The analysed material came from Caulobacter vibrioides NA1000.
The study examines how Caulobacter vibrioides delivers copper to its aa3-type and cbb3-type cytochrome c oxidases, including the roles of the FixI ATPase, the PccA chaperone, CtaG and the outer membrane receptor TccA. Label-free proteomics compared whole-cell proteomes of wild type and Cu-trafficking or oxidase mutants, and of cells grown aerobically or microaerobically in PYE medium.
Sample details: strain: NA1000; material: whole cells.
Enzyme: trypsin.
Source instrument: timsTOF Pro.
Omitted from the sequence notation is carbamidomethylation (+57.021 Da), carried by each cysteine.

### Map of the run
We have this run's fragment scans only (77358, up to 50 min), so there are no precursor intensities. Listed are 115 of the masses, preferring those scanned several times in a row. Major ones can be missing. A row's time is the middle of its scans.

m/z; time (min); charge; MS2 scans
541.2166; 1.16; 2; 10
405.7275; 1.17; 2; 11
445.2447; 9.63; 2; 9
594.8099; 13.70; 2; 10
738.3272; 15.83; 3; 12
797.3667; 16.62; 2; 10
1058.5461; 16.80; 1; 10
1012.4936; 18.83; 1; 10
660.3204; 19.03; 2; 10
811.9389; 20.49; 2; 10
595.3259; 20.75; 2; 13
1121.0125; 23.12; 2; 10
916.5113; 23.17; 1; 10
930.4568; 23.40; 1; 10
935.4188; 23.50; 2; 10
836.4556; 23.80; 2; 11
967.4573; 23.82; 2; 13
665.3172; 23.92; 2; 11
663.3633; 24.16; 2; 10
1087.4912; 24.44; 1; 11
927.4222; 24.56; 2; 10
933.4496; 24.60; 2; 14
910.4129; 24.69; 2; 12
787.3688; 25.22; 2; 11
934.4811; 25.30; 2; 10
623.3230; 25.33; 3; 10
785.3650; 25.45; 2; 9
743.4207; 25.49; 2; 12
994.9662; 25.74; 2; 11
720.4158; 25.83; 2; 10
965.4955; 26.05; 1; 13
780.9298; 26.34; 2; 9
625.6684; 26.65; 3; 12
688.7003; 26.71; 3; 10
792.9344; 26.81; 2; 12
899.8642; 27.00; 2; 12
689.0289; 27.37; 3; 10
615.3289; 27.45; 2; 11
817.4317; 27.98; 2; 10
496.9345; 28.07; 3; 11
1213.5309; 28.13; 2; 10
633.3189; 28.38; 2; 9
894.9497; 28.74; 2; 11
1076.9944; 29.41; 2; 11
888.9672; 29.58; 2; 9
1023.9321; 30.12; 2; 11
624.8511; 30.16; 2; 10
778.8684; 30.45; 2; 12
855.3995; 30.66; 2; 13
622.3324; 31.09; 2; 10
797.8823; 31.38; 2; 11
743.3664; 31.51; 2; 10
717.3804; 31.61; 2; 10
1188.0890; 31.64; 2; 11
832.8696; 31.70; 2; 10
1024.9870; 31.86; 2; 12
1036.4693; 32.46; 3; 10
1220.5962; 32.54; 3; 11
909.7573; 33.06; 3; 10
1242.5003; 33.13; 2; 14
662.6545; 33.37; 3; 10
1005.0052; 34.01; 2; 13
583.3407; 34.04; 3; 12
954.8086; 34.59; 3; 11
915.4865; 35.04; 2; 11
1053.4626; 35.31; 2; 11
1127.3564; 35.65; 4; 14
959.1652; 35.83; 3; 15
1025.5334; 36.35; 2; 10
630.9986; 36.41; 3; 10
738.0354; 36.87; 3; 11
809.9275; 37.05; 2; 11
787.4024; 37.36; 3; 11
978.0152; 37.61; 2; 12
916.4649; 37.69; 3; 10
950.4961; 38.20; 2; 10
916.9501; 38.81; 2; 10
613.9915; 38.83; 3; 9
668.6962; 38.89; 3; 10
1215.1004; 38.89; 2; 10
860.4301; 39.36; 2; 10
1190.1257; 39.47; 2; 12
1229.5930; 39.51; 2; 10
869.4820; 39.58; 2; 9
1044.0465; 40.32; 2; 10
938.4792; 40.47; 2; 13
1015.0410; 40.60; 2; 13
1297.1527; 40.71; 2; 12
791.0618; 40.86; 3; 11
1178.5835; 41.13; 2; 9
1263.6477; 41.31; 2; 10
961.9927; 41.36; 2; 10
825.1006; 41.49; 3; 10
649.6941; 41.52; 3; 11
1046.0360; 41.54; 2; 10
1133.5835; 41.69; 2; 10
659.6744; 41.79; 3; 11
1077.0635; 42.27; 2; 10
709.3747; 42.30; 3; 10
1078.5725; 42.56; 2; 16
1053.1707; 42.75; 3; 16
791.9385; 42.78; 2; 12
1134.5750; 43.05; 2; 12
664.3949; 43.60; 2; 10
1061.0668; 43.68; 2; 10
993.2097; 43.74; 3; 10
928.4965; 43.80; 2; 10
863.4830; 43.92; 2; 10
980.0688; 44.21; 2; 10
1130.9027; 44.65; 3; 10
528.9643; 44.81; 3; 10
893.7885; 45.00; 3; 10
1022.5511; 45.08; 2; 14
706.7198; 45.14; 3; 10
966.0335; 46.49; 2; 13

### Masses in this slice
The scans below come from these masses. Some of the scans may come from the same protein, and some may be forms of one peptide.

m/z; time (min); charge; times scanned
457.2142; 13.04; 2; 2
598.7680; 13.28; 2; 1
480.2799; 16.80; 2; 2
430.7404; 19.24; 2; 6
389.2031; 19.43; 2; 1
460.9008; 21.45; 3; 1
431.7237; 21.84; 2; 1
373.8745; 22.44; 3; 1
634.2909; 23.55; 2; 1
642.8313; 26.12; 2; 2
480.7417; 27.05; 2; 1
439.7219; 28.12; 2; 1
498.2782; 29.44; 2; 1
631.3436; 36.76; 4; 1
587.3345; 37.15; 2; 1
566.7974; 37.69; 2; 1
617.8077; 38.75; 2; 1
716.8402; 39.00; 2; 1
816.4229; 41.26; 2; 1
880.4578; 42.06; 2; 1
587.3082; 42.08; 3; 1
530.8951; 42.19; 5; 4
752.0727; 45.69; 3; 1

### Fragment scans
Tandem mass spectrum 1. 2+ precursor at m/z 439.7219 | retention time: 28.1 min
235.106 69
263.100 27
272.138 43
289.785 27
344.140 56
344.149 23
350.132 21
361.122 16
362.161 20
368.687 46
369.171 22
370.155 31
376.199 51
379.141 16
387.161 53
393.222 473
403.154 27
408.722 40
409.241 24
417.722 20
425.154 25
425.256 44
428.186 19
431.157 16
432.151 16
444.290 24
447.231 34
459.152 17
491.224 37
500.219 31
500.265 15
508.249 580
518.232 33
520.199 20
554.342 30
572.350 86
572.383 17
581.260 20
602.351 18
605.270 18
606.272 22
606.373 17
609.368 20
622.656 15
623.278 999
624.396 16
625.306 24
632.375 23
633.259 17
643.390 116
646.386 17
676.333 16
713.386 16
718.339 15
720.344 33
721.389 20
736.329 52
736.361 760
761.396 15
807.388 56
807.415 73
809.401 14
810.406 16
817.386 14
Assignments:
623.28  y5+
736.36  y6+
508.25  y4+
393.22  y3+
235.11  int. DF-CO
807.39  y7+
376.20  y3-NH3+
368.69  y6++
491.22  y4-NH3+
263.10  int. DF
605.27  y5-H2O+
718.34  y6-H2O+
Top candidate: AALDDFAR [high, 99%]
From: Sphingosine kinase/diacylglycerol kinase-related protein (CCNA_01218, A0A0H3C600)

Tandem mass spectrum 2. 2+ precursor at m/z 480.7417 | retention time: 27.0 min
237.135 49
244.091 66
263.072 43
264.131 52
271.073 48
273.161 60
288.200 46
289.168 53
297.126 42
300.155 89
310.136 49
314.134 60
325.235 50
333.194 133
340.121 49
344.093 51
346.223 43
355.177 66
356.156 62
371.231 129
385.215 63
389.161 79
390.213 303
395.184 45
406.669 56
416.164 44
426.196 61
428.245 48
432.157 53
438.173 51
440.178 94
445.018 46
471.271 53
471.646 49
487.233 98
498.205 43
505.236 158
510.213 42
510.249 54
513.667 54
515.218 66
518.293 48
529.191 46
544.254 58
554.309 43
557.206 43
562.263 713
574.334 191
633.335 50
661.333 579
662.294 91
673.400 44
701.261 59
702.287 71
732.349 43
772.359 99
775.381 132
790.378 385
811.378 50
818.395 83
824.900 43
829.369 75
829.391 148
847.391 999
Assignments:
847.39  y8+
562.26  y5+
661.33  y6+
790.38  y7+
390.21  y3+
505.24  y4+
829.39  y8-H2O+
333.19  y2+
772.36  y7-H2O+
487.23  y4-H2O+
300.16  b3+
544.25  y5-H2O+
Top candidate: LGEVGDGWK [high, 99%]
From: Acyl-CoA dehydrogenase (CCNA_02563, A0A0H3C9E8)

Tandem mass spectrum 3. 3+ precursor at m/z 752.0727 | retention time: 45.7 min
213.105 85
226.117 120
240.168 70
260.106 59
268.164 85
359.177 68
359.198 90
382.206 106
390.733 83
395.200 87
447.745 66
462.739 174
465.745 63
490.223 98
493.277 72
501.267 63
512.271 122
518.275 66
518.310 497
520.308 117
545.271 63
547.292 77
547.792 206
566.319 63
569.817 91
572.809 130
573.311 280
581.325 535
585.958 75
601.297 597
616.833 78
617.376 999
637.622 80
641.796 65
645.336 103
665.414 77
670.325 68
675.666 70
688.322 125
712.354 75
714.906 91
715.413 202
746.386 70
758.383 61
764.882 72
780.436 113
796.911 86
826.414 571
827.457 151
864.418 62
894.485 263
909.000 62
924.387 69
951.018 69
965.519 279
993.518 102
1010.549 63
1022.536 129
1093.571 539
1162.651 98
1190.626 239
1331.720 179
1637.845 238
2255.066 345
Assignments:
617.38  y5+
601.30  b6+
826.41  b8+
1093.57  b11+
581.33  y10++
518.31  y4+
573.31  a6+
965.52  y8+
894.49  y7+
1190.63  b12+
1637.85  b16+
827.46  y15++
572.81  y10-NH3++
1022.54  b10+
226.12  int. PQ
780.44  y6+
382.21  y6-NH3++
714.91  y13++
268.16  int. PVA
493.28  int. PQPVA
359.18  b4+
447.75  y7++
545.27  int. PVANY
260.11  b3+
Top candidate: AMGVELPQPVAPVANYVPFVR [high, 99%]
From: Endoribonuclease L-PSP (CCNA_02241, A0A0H3CA66)

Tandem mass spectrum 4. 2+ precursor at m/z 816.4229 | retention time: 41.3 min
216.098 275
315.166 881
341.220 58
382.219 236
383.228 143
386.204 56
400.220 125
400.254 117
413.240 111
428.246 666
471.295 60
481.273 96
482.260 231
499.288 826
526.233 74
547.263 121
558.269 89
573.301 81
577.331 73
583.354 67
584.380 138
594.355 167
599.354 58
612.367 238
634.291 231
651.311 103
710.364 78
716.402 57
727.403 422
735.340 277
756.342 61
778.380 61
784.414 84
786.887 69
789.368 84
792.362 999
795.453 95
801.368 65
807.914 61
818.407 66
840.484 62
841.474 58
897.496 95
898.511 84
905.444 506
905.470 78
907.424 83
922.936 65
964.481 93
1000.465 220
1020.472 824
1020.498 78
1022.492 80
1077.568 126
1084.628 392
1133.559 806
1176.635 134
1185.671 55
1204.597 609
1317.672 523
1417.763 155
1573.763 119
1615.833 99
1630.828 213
Assignments:
792.36  y7+
315.17  b3+
499.29  b5+
1020.47  y9+
1133.56  y10+
428.25  b4+
1204.60  y11+
1317.67  y12+
905.44  y8+
727.40  b7+
735.34  y6+
216.10  b2+
612.37  b6+
634.29  y5+
482.26  b5-NH3+
594.36  b6-H2O+
547.26  y4+
400.25  a4+
413.24  int. LAID
481.27  b5-H2O+
897.50  b9+
558.27  y10-H2O++
710.36  b7-NH3+
840.48  b8+
807.91  prec-NH3++
471.30  a5+
Top candidate: TNVLAIDLGTSEGWR [high, 99%]
From: Sphingosine kinase/diacylglycerol kinase-related protein (CCNA_01218, A0A0H3C600)

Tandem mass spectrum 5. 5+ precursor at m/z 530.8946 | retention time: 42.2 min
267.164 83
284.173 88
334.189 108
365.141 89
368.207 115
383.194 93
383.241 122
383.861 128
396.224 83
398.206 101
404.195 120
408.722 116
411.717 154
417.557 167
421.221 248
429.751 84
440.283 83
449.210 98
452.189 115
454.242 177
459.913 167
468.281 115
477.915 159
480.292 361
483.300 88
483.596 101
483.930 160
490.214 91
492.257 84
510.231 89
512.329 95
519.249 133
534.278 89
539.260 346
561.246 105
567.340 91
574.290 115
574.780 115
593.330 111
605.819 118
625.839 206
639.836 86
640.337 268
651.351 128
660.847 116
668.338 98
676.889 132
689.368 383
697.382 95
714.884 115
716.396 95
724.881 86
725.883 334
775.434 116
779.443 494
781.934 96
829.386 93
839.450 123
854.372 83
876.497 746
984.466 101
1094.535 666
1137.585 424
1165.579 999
Assignments:
1165.58  b11+
876.50  y8+
1094.54  b10+
779.44  y7+
1137.59  a11+
689.37  b13++
480.29  y4+
539.26  b10-NH3++
459.91  b13+++
483.93  b14+++ isotope
383.24  y3+
574.29  b11-H2O++
574.78  b11-NH3++
593.33  y11-NH3++
334.19  int. PVH
483.60  b14+++
383.19  int. ADPV
284.17  y2+
639.84  b12++
724.88  b14++
429.75  y8-H2O++
Top candidate: KLTAYHEGGHAIVALNVPLADPVHK [fairly high, 90%]
From: ATP-dependent zinc metalloprotease FtsH (ftsH, B8H444)

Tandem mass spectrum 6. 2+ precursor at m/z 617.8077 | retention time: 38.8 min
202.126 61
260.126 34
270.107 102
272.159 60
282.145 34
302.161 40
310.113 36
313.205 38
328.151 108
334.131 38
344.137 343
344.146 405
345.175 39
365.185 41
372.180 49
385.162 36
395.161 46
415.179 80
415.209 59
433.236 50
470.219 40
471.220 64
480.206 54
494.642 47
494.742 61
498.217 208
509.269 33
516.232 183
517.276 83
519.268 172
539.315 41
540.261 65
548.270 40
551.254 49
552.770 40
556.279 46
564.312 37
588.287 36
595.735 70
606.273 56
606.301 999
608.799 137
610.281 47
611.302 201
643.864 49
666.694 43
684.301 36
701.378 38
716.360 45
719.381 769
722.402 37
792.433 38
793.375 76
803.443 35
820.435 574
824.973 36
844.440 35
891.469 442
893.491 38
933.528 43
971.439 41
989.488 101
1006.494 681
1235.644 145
Assignments:
606.30  y5+
719.38  y6+
1006.49  y9+
820.44  y7+
891.47  y8+
344.15  b3+
498.22  b5-H2O+
611.30  b6-H2O+
516.23  b5+
519.27  y4+
608.80  prec-H2O++
415.18  b4+
494.74  y9-H2O++
415.21  y3-NH3+
701.38  y6-H2O+
588.29  y5-H2O+
Top candidate: DLDATLSSAWR [high, 99%]
From: UDP-glucose 4-epimerase (CCNA_02466, A0A0H3CAI7)

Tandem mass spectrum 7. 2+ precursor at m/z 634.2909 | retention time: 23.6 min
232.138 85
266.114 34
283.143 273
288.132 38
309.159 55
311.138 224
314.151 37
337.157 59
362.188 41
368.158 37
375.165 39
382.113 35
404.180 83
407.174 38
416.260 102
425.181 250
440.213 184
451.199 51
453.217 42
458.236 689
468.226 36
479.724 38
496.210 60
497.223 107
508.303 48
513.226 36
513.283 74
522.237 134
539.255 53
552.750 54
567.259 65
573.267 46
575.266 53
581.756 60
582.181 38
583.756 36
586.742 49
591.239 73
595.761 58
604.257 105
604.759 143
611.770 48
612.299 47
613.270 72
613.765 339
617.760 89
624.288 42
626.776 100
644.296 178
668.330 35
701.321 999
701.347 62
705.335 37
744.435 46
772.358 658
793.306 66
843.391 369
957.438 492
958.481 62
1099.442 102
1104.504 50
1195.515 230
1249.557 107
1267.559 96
Assignments:
701.32  y7+
458.24  y4+
772.36  y8+
957.44  y10+
843.39  y9+
283.14  a2+
425.18  b3+
311.14  b2+
644.30  y6+
232.14  y2+
793.31  b8-NH3+
567.26  b5+
496.21  b4+
552.75  y11++
1104.50  y11+
573.27  y5+
624.29  b6+
407.17  b3-H2O+
468.23  a4+
Top candidate: YFNAAGADPEGR [high, 99%]
From: UDP-glucose 4-epimerase (CCNA_02466, A0A0H3CAI7)

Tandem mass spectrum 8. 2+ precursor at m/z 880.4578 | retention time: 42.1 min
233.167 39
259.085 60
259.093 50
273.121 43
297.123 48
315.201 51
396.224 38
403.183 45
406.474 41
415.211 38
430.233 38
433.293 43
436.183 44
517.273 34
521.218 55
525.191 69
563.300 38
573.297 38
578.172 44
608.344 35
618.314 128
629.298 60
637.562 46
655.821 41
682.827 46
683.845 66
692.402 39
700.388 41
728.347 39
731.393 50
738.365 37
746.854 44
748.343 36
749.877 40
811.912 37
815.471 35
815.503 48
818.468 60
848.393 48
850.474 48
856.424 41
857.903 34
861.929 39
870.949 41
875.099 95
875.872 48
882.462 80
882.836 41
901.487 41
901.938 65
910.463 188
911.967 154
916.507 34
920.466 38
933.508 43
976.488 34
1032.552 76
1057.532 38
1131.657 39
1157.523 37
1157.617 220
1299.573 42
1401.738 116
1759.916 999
Assignments:
1759.92  prec+
1032.55  y9+
818.47  y7+
315.20  y3+
259.09  b2+
933.51  y8+
728.35  b6+
1131.66  y10+
430.23  y4+
Top candidate: EELQEVVDFLKDPAK [fairly high, 90%]
From: ATP-dependent zinc metalloprotease FtsH (ftsH, B8H444)

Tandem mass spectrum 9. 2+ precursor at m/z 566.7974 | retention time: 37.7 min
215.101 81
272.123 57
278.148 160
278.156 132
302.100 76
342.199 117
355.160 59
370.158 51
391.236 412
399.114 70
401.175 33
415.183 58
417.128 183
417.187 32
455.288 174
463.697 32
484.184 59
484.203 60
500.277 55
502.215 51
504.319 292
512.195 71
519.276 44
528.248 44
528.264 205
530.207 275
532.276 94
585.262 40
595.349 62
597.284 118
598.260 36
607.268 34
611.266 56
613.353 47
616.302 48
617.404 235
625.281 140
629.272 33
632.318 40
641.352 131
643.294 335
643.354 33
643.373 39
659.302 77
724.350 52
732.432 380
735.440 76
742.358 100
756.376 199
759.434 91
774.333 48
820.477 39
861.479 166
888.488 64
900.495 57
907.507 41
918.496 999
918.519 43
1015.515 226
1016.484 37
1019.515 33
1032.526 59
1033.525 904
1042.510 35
Assignments:
918.50  y8+
1033.53  y9+
391.24  y3+
732.43  y6+
504.32  y4+
617.40  y5+
1015.52  y9-H2O+
455.29  int. DLLI
861.48  y7+
278.16  y2+
342.20  int. DLL
742.36  b7+
215.10  b2+
415.18  int. GQ(+0.98)DL
900.50  y8-H2O+
272.12  b3+
611.27  b6-H2O+
724.35  b7-H2O+
1016.48  y9-NH3+
629.27  b6+
Top candidate: VDGQ(+0.98)DLLIMK [high, 99%]
From: Co-chaperonin GroES (groES, B8H164)

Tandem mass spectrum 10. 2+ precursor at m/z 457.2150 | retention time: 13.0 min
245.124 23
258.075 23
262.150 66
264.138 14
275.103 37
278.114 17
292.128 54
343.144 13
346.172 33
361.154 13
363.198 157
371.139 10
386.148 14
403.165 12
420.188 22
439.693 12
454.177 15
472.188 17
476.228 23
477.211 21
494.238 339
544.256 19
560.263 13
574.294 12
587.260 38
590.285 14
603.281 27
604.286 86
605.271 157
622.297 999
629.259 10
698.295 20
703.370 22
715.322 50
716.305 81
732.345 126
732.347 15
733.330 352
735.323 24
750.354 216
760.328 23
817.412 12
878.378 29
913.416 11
Assignments:
622.30  y5+
733.33  y6-NH3+
494.24  y4+
750.35  y6+
363.20  y3+
605.27  y5-NH3+
732.35  y6-H2O+
604.29  y5-H2O+
262.15  y2+
292.13  b2+
275.10  b2-NH3+
346.17  y3-NH3+
245.12  y2-NH3+
476.23  y4-H2O+
420.19  b3+
477.21  y4-NH3+
361.15  int. QMT
343.14  int. QMT-H2O
403.17  b3-NH3+
913.42  prec+
Top candidate: YQQMTSR [high, 99%]
From: ATP-dependent zinc metalloprotease FtsH (ftsH, B8H444)

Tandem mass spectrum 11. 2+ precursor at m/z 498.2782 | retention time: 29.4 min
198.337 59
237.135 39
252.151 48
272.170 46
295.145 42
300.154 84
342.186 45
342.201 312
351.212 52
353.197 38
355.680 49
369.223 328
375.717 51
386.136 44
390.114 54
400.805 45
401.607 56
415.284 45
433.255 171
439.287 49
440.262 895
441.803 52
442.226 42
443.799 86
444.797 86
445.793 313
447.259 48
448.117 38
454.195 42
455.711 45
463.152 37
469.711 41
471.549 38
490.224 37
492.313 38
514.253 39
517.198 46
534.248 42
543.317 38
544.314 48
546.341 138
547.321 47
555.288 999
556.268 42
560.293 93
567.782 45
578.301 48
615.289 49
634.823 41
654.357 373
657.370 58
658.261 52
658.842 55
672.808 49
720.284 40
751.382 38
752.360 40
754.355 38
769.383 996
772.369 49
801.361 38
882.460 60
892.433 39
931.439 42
Assignments:
555.29  y5+
769.38  y7+
440.26  y4+
654.36  y6+
369.22  y3+
342.20  b3+
882.46  y8+
351.21  y3-H2O+
272.17  y2+
752.36  y7-NH3+
751.38  y7-H2O+
Top candidate: LLDVDAPPR [high, 99%]
From: Sphingosine kinase/diacylglycerol kinase-related protein (CCNA_01218, A0A0H3C600)

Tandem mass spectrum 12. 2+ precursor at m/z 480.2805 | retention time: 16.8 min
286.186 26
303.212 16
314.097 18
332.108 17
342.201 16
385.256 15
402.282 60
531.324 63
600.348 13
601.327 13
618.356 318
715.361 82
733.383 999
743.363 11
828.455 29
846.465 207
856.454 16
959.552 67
Assignments:
733.38  y6+
618.36  y5+
846.47  y7+
959.55  prec+
531.32  y4+
402.28  y3+
828.46  y7-H2O+
286.19  y2-NH3+
314.10  int. DSE-H2O
332.11  int. DSE
342.20  b3+
303.21  y2+
385.26  y3-NH3+
600.35  y5-H2O+
601.33  y5-NH3+
Top candidate: LIDSEVKR [high, 99%]
From: ATP-dependent zinc metalloprotease FtsH (ftsH, B8H444)

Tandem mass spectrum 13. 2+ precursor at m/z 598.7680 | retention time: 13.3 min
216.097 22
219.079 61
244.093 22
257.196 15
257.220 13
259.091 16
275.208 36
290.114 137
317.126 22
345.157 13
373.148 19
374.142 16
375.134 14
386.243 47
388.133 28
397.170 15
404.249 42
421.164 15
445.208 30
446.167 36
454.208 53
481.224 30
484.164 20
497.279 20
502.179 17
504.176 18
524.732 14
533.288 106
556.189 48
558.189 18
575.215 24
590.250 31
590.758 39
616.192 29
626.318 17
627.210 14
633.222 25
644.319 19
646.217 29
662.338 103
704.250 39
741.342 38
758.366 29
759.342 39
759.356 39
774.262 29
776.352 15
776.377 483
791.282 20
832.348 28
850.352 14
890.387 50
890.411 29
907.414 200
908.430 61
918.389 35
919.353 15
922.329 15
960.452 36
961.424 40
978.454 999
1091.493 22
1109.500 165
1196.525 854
Assignments:
978.45  y8+
1196.53  prec+
776.38  y6+
907.41  y7+
1109.50  y9+
290.11  b3+
533.29  y4+
662.34  y5+
219.08  b2+
454.21  y7++
890.39  y7-NH3+
386.24  y3-H2O+
404.25  y3+
961.42  y8-NH3+
759.36  y6-NH3+
446.17  int. AMNE
275.21  y2+
960.45  y8-H2O+
590.25  prec-NH3++
481.22  y8-NH3++
445.21  y7-H2O++
758.37  y6-H2O+
388.13  int. EEE
1091.49  y9-H2O+
216.10  int. NE-CO
244.09  int. NE
317.13  int. AMN
644.32  y5-H2O+
504.18  int. MNEE
502.18  int. NEEE
259.09  int. EE
257.20  y2-H2O+
421.16  b4+
922.33  b8+
375.13  int. MNE
Top candidate: SMAMNEEEKK [high, 99%]
From: ATP-dependent zinc metalloprotease FtsH (ftsH, B8H444)

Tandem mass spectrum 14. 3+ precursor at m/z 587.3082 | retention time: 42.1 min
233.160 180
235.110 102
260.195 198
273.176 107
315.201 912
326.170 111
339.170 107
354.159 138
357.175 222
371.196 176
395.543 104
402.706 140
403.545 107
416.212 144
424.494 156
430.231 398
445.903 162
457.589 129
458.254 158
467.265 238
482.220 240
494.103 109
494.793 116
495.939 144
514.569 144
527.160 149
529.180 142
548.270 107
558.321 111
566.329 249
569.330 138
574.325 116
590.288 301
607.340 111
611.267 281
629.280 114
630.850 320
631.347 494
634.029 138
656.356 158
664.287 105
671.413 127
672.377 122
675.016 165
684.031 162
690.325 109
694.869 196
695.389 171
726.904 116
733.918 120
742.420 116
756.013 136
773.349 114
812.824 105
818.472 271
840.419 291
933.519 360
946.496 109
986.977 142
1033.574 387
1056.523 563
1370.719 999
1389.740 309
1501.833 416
The same neutral mass as scan 8, at another charge and at about the same time. Recurring here: scan 8's y3+, y4+, y7+ and y8+.
Assignments:
1370.72  y12-H2O+
315.20  y3+
631.35  y11++ isotope
1501.83  y13+
430.23  y4+
933.52  y8+
630.85  y11++
611.27  b5-H2O+
818.47  y7+
566.33  y10++
482.22  b4-H2O+
467.27  y8++
694.87  y12++
371.20  int. ELQ
458.25  y8-H2O++
671.41  y6+
742.42  y13-H2O++
629.28  b5+
558.32  y5+
Top candidate: EELQEVVDFLKDPAK [high, 99%]
From: ATP-dependent zinc metalloprotease FtsH (ftsH, B8H444)

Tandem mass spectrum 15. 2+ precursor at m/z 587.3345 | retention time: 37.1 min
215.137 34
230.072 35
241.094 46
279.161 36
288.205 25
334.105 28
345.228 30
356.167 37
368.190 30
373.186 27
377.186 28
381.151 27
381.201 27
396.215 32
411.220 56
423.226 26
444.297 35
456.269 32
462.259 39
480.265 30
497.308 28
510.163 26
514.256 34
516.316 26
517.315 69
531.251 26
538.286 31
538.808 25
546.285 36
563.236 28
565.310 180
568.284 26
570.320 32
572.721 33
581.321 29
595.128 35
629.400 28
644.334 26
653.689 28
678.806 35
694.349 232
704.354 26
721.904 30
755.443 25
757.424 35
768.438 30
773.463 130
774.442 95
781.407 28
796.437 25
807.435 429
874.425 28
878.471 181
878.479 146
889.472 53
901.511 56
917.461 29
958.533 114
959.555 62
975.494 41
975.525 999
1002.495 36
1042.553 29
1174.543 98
Assignments:
975.53  y9+
807.44  y7+
694.35  y6+
878.47  y8+
565.31  y5+
Top candidate: VVPALEGLGYR [high, 99%]
From: Sphingosine kinase/diacylglycerol kinase-related protein (CCNA_01218, A0A0H3C600)
Looks chimeric with: VDGGAGSLLDLR/2 at m/z 586.82, with y2+ 288.21, y4+ 516.32, y5+ 629.40, y9+ 901.51, y10+ 958.53

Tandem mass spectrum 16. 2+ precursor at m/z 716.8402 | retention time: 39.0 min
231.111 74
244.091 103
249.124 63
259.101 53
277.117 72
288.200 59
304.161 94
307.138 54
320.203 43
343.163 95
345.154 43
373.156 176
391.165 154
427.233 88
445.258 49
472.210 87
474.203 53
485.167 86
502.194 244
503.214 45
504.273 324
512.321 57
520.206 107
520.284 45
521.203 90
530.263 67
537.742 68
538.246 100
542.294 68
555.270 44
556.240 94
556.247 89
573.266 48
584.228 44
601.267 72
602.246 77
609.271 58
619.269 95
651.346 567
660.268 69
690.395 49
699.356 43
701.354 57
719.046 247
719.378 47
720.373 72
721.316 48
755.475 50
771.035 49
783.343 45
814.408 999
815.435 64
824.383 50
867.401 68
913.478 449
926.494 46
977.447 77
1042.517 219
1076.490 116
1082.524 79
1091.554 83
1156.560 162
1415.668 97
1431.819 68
Assignments:
814.41  y6+
651.35  y5+
913.48  y7+
504.27  y4+
502.19  b4-H2O+
1042.52  y8+
373.16  b3-H2O+
1156.56  y9+
391.17  b3+
520.21  b4+
244.09  int. NE
343.16  int. NEV
619.27  b5+
602.25  b5-NH3+
277.12  b2+
601.27  b5-H2O+
249.12  a2+
288.20  y2+
Top candidate: EFNEVYFTDLR [high, 99%]
From: Acyl-CoA dehydrogenase (CCNA_02563, A0A0H3C9E8)

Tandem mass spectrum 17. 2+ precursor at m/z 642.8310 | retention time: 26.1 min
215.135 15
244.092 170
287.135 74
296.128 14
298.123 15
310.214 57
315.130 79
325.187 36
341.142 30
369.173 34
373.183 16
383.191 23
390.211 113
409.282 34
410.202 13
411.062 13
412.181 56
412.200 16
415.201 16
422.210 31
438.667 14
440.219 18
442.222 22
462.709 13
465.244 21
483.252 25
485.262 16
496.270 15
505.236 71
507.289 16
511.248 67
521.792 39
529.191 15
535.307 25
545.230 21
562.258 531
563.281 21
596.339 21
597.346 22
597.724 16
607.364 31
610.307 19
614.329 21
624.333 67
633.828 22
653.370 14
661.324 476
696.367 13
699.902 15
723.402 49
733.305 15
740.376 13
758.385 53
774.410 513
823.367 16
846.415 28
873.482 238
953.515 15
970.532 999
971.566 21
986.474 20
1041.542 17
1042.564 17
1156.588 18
Assignments:
970.53  y9+
562.26  y5+
774.41  y7+
661.32  y6+
873.48  y8+
244.09  b3+
390.21  y3+
315.13  b4+
287.14  a4+
505.24  y4+
511.25  b6+
624.33  b7+
310.21  int. PVL
412.18  b5+
723.40  b8+
409.28  int. PVLV
483.25  a6+
383.19  int. DAPV
633.83  prec-H2O++
545.23  y5-NH3+
596.34  a7+
1156.59  y11+
373.18  y3-NH3+
953.52  y9-NH3+
Top candidate: AGDAPVLVGDNTR [high, 99%]
From: UDP-glucose 4-epimerase (CCNA_02466, A0A0H3CAI7)

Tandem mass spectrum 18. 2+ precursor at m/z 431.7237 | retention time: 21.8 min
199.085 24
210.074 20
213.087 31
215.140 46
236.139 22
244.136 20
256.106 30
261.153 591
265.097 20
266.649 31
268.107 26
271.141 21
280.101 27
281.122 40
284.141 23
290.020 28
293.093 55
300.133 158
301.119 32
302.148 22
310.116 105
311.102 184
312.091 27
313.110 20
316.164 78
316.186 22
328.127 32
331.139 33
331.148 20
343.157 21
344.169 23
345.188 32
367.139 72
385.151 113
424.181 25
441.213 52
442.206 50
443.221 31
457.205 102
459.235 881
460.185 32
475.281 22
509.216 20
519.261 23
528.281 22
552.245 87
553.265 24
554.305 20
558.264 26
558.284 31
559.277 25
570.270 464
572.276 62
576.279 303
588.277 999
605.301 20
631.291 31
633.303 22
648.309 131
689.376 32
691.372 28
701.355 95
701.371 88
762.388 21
Assignments: no ion series assigned
Top candidate: no confident match

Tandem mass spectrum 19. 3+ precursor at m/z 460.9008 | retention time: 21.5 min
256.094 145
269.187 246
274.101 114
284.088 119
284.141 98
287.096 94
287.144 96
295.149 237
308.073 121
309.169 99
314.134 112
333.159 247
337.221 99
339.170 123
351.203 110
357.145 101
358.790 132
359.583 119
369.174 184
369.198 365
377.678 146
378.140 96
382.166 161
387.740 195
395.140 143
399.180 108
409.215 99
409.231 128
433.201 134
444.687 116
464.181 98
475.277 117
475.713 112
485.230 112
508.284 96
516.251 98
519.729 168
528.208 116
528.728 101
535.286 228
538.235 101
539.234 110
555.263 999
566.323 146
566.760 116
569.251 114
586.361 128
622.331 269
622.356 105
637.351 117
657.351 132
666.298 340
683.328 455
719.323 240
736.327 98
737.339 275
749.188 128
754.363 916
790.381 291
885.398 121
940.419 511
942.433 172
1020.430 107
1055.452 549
Assignments:
555.26  y5+
754.36  y7+
1055.45  y10+
940.42  y9+
683.33  y6+
369.20  y3+
666.30  y6-NH3+
737.34  y7-NH3+
333.16  y6-H2O++
295.15  y2-NH3+
369.17  y7-NH3++
377.68  y7++
433.20  y8-H2O++
538.24  y5-NH3+
Top candidate: LVLDGEAQGEGHR [high, 99%]
From: Sphingosine kinase/diacylglycerol kinase-related protein (CCNA_01218, A0A0H3C600)

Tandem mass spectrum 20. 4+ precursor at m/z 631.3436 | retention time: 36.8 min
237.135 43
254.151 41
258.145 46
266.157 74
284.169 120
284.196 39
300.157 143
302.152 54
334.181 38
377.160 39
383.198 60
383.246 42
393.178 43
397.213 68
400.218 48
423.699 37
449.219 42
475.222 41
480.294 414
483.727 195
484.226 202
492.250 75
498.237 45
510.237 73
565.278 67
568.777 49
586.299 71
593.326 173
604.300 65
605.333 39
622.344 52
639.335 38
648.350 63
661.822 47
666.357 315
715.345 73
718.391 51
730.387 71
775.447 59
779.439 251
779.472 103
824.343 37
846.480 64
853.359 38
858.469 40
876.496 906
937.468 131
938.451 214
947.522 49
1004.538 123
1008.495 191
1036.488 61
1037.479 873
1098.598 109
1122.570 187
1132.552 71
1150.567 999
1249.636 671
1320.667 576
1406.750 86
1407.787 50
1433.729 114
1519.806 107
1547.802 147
Relative to scan 5, this peptide measures about 128.09 Da lighter. Recurring here: that scan's y2+, y3+, y4+, y7+ and y8+. Moved by the same mass: that scan's b11+ to 1037.48 (b10+ here).
Assignments:
1150.57  b11+
876.50  y8+
1037.48  b10+
1249.64  b12+
1320.67  b13+
480.29  y4+
666.36  y6+
779.44  y7+
484.23  b9++ isotope
483.73  b9++
1122.57  a11+
593.33  int. PLADPV
1547.80  b15+
300.16  int. LAD
284.17  y2+
1519.81  a15+
510.24  b10-H2O++
715.35  b6+
586.30  b5+
1132.55  b11-H2O+
648.35  y6-H2O+
237.14  int. VH
383.25  y3+
284.20  int. AIV
Top candidate: LTAYHEGGHAIVALNVPLADPVHK [high, 99%]
From: ATP-dependent zinc metalloprotease FtsH (ftsH, B8H444)
Looks chimeric with: SGLGTAAVIVMDK/2 at m/z 631.34, with b3+ 258.15, y3+ 393.18, y4+ 492.25, y5+ 605.33, y8+ 846.48, y9+ 947.52

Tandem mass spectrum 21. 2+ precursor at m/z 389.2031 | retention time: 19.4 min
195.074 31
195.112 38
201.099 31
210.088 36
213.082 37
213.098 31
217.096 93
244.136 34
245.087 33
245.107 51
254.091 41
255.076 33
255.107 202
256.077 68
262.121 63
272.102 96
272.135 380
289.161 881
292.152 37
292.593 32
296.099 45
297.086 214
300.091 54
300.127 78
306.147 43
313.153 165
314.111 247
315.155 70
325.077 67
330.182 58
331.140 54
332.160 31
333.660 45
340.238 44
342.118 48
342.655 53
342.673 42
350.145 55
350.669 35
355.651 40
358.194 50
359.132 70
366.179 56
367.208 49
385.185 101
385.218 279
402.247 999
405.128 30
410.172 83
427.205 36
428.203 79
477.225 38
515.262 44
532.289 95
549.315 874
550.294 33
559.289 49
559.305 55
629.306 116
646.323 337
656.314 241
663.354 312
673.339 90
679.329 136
Assignments: no ion series assigned
Top candidate: unidentified

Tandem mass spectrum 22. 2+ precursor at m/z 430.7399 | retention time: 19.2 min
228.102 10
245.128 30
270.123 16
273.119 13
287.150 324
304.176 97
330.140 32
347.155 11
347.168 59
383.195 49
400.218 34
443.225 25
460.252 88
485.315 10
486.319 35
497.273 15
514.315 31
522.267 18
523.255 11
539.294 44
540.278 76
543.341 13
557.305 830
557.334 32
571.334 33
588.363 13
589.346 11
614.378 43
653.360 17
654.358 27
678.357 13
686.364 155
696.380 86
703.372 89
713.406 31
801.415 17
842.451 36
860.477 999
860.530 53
Assignments:
860.48  prec+
557.31  y5+
287.15  b2-NH3+
686.36  b6+
304.18  b2+
460.25  y4+
696.38  y6-NH3+
540.28  y5-NH3+
347.17  y3+
383.20  int. PLGD
539.29  y5-H2O+
486.32  a4+
571.33  b5+
330.14  y3-NH3+
713.41  y6+
514.32  b4+
443.23  y4-NH3+
273.12  y2-NH3+
543.34  a5+
Top candidate: FRPLGDR [high, 99%]
From: Co-chaperonin GroES (groES, B8H164)

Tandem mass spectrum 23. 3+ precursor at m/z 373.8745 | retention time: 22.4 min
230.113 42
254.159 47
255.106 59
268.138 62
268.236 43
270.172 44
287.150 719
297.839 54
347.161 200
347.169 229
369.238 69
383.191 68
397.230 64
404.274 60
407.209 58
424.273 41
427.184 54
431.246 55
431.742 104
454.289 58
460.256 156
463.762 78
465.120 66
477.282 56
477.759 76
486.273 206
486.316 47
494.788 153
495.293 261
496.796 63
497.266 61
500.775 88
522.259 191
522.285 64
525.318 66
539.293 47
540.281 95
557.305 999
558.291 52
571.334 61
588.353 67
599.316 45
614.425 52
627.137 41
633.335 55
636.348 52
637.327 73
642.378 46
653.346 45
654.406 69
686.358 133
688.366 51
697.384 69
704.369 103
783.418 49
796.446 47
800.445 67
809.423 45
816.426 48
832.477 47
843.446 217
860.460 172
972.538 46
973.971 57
Relative to scan 22, the neutral mass is about 259.14 Da heavier. The peaks in common include scan 22's y3+, y4+ and y5+.
Assignments:
557.31  y5+
347.17  y3+
843.45  y7-NH3+
486.27  y8-NH3++
860.46  y7+
460.26  y4+
494.79  y8++
540.28  y5-NH3+
383.19  int. PLGD
407.21  b3+
539.29  y5-H2O+
Top candidate: MKFRPLGDR [high, 99%]
From: Co-chaperonin GroES (groES, B8H164)

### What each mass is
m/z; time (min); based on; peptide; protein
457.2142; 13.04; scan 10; YQQMTSR; ftsH
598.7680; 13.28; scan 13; SMAMNEEEKK; ftsH
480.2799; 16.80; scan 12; LIDSEVKR; ftsH
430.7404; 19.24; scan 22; FRPLGDR; groES
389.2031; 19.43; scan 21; unlabelled; -
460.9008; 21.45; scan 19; LVLDGEAQGEGHR; Sphingosine kinase/diacylglycerol kinase-related protein (A0A0H3C600)
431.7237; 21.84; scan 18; unlabelled; -
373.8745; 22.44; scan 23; MKFRPLGDR; groES
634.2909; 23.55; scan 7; YFNAAGADPEGR; UDP-glucose 4-epimerase (A0A0H3CAI7)
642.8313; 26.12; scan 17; AGDAPVLVGDNTR; UDP-glucose 4-epimerase (A0A0H3CAI7)
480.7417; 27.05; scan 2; LGEVGDGWK; Acyl-CoA dehydrogenase (A0A0H3C9E8)
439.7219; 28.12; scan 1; AALDDFAR; Sphingosine kinase/diacylglycerol kinase-related protein (A0A0H3C600)
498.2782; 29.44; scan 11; LLDVDAPPR; Sphingosine kinase/diacylglycerol kinase-related protein (A0A0H3C600)
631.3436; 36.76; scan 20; LTAYHEGGHAIVALNVPLADPVHK; ftsH
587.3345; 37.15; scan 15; VVPALEGLGYR; Sphingosine kinase/diacylglycerol kinase-related protein (A0A0H3C600)
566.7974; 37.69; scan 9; VDGQ(+0.98)DLLIMK; groES
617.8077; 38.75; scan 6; DLDATLSSAWR; UDP-glucose 4-epimerase (A0A0H3CAI7)
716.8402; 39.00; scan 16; EFNEVYFTDLR; Acyl-CoA dehydrogenase (A0A0H3C9E8)
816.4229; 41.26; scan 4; TNVLAIDLGTSEGWR; Sphingosine kinase/diacylglycerol kinase-related protein (A0A0H3C600)
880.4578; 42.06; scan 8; EELQEVVDFLKDPAK; ftsH
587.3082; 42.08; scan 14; EELQEVVDFLKDPAK; ftsH
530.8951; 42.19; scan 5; KLTAYHEGGHAIVALNVPLADPVHK; ftsH
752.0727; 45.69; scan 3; AMGVELPQPVAPVANYVPFVR; Endoribonuclease L-PSP (A0A0H3CA66)

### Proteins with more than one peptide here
- Scans 1, 4, 11, 15 and 19: 5 peptides of Sphingosine kinase/diacylglycerol kinase-related protein (CCNA_01218, A0A0H3C600). These scans cover residues 66-73, 114-128, 219-231, 258-266 and 280-290 of its 330 residues.
- Scans 2 and 16: 2 peptides of Acyl-CoA dehydrogenase (CCNA_02563, A0A0H3C9E8). These scans cover residues 213-223 and 230-238 of its 407 residues.
- Scans 5, 8, 10, 12, 13, 14 and 20: 6 peptides of ATP-dependent zinc metalloprotease FtsH (ftsH, B8H444). These scans cover residues 161-175, 399-432, 458-464 and 543-550 of its 626 residues.
- Scans 6, 7 and 17: 3 peptides of UDP-glucose 4-epimerase (CCNA_02466, A0A0H3CAI7). These scans cover residues 168-179, 283-295 and 307-317 of its 327 residues.
- Scans 9, 22 and 23: 3 peptides of Co-chaperonin GroES (groES, B8H164). These scans cover residues 1-9 and 77-86 of its 96 residues.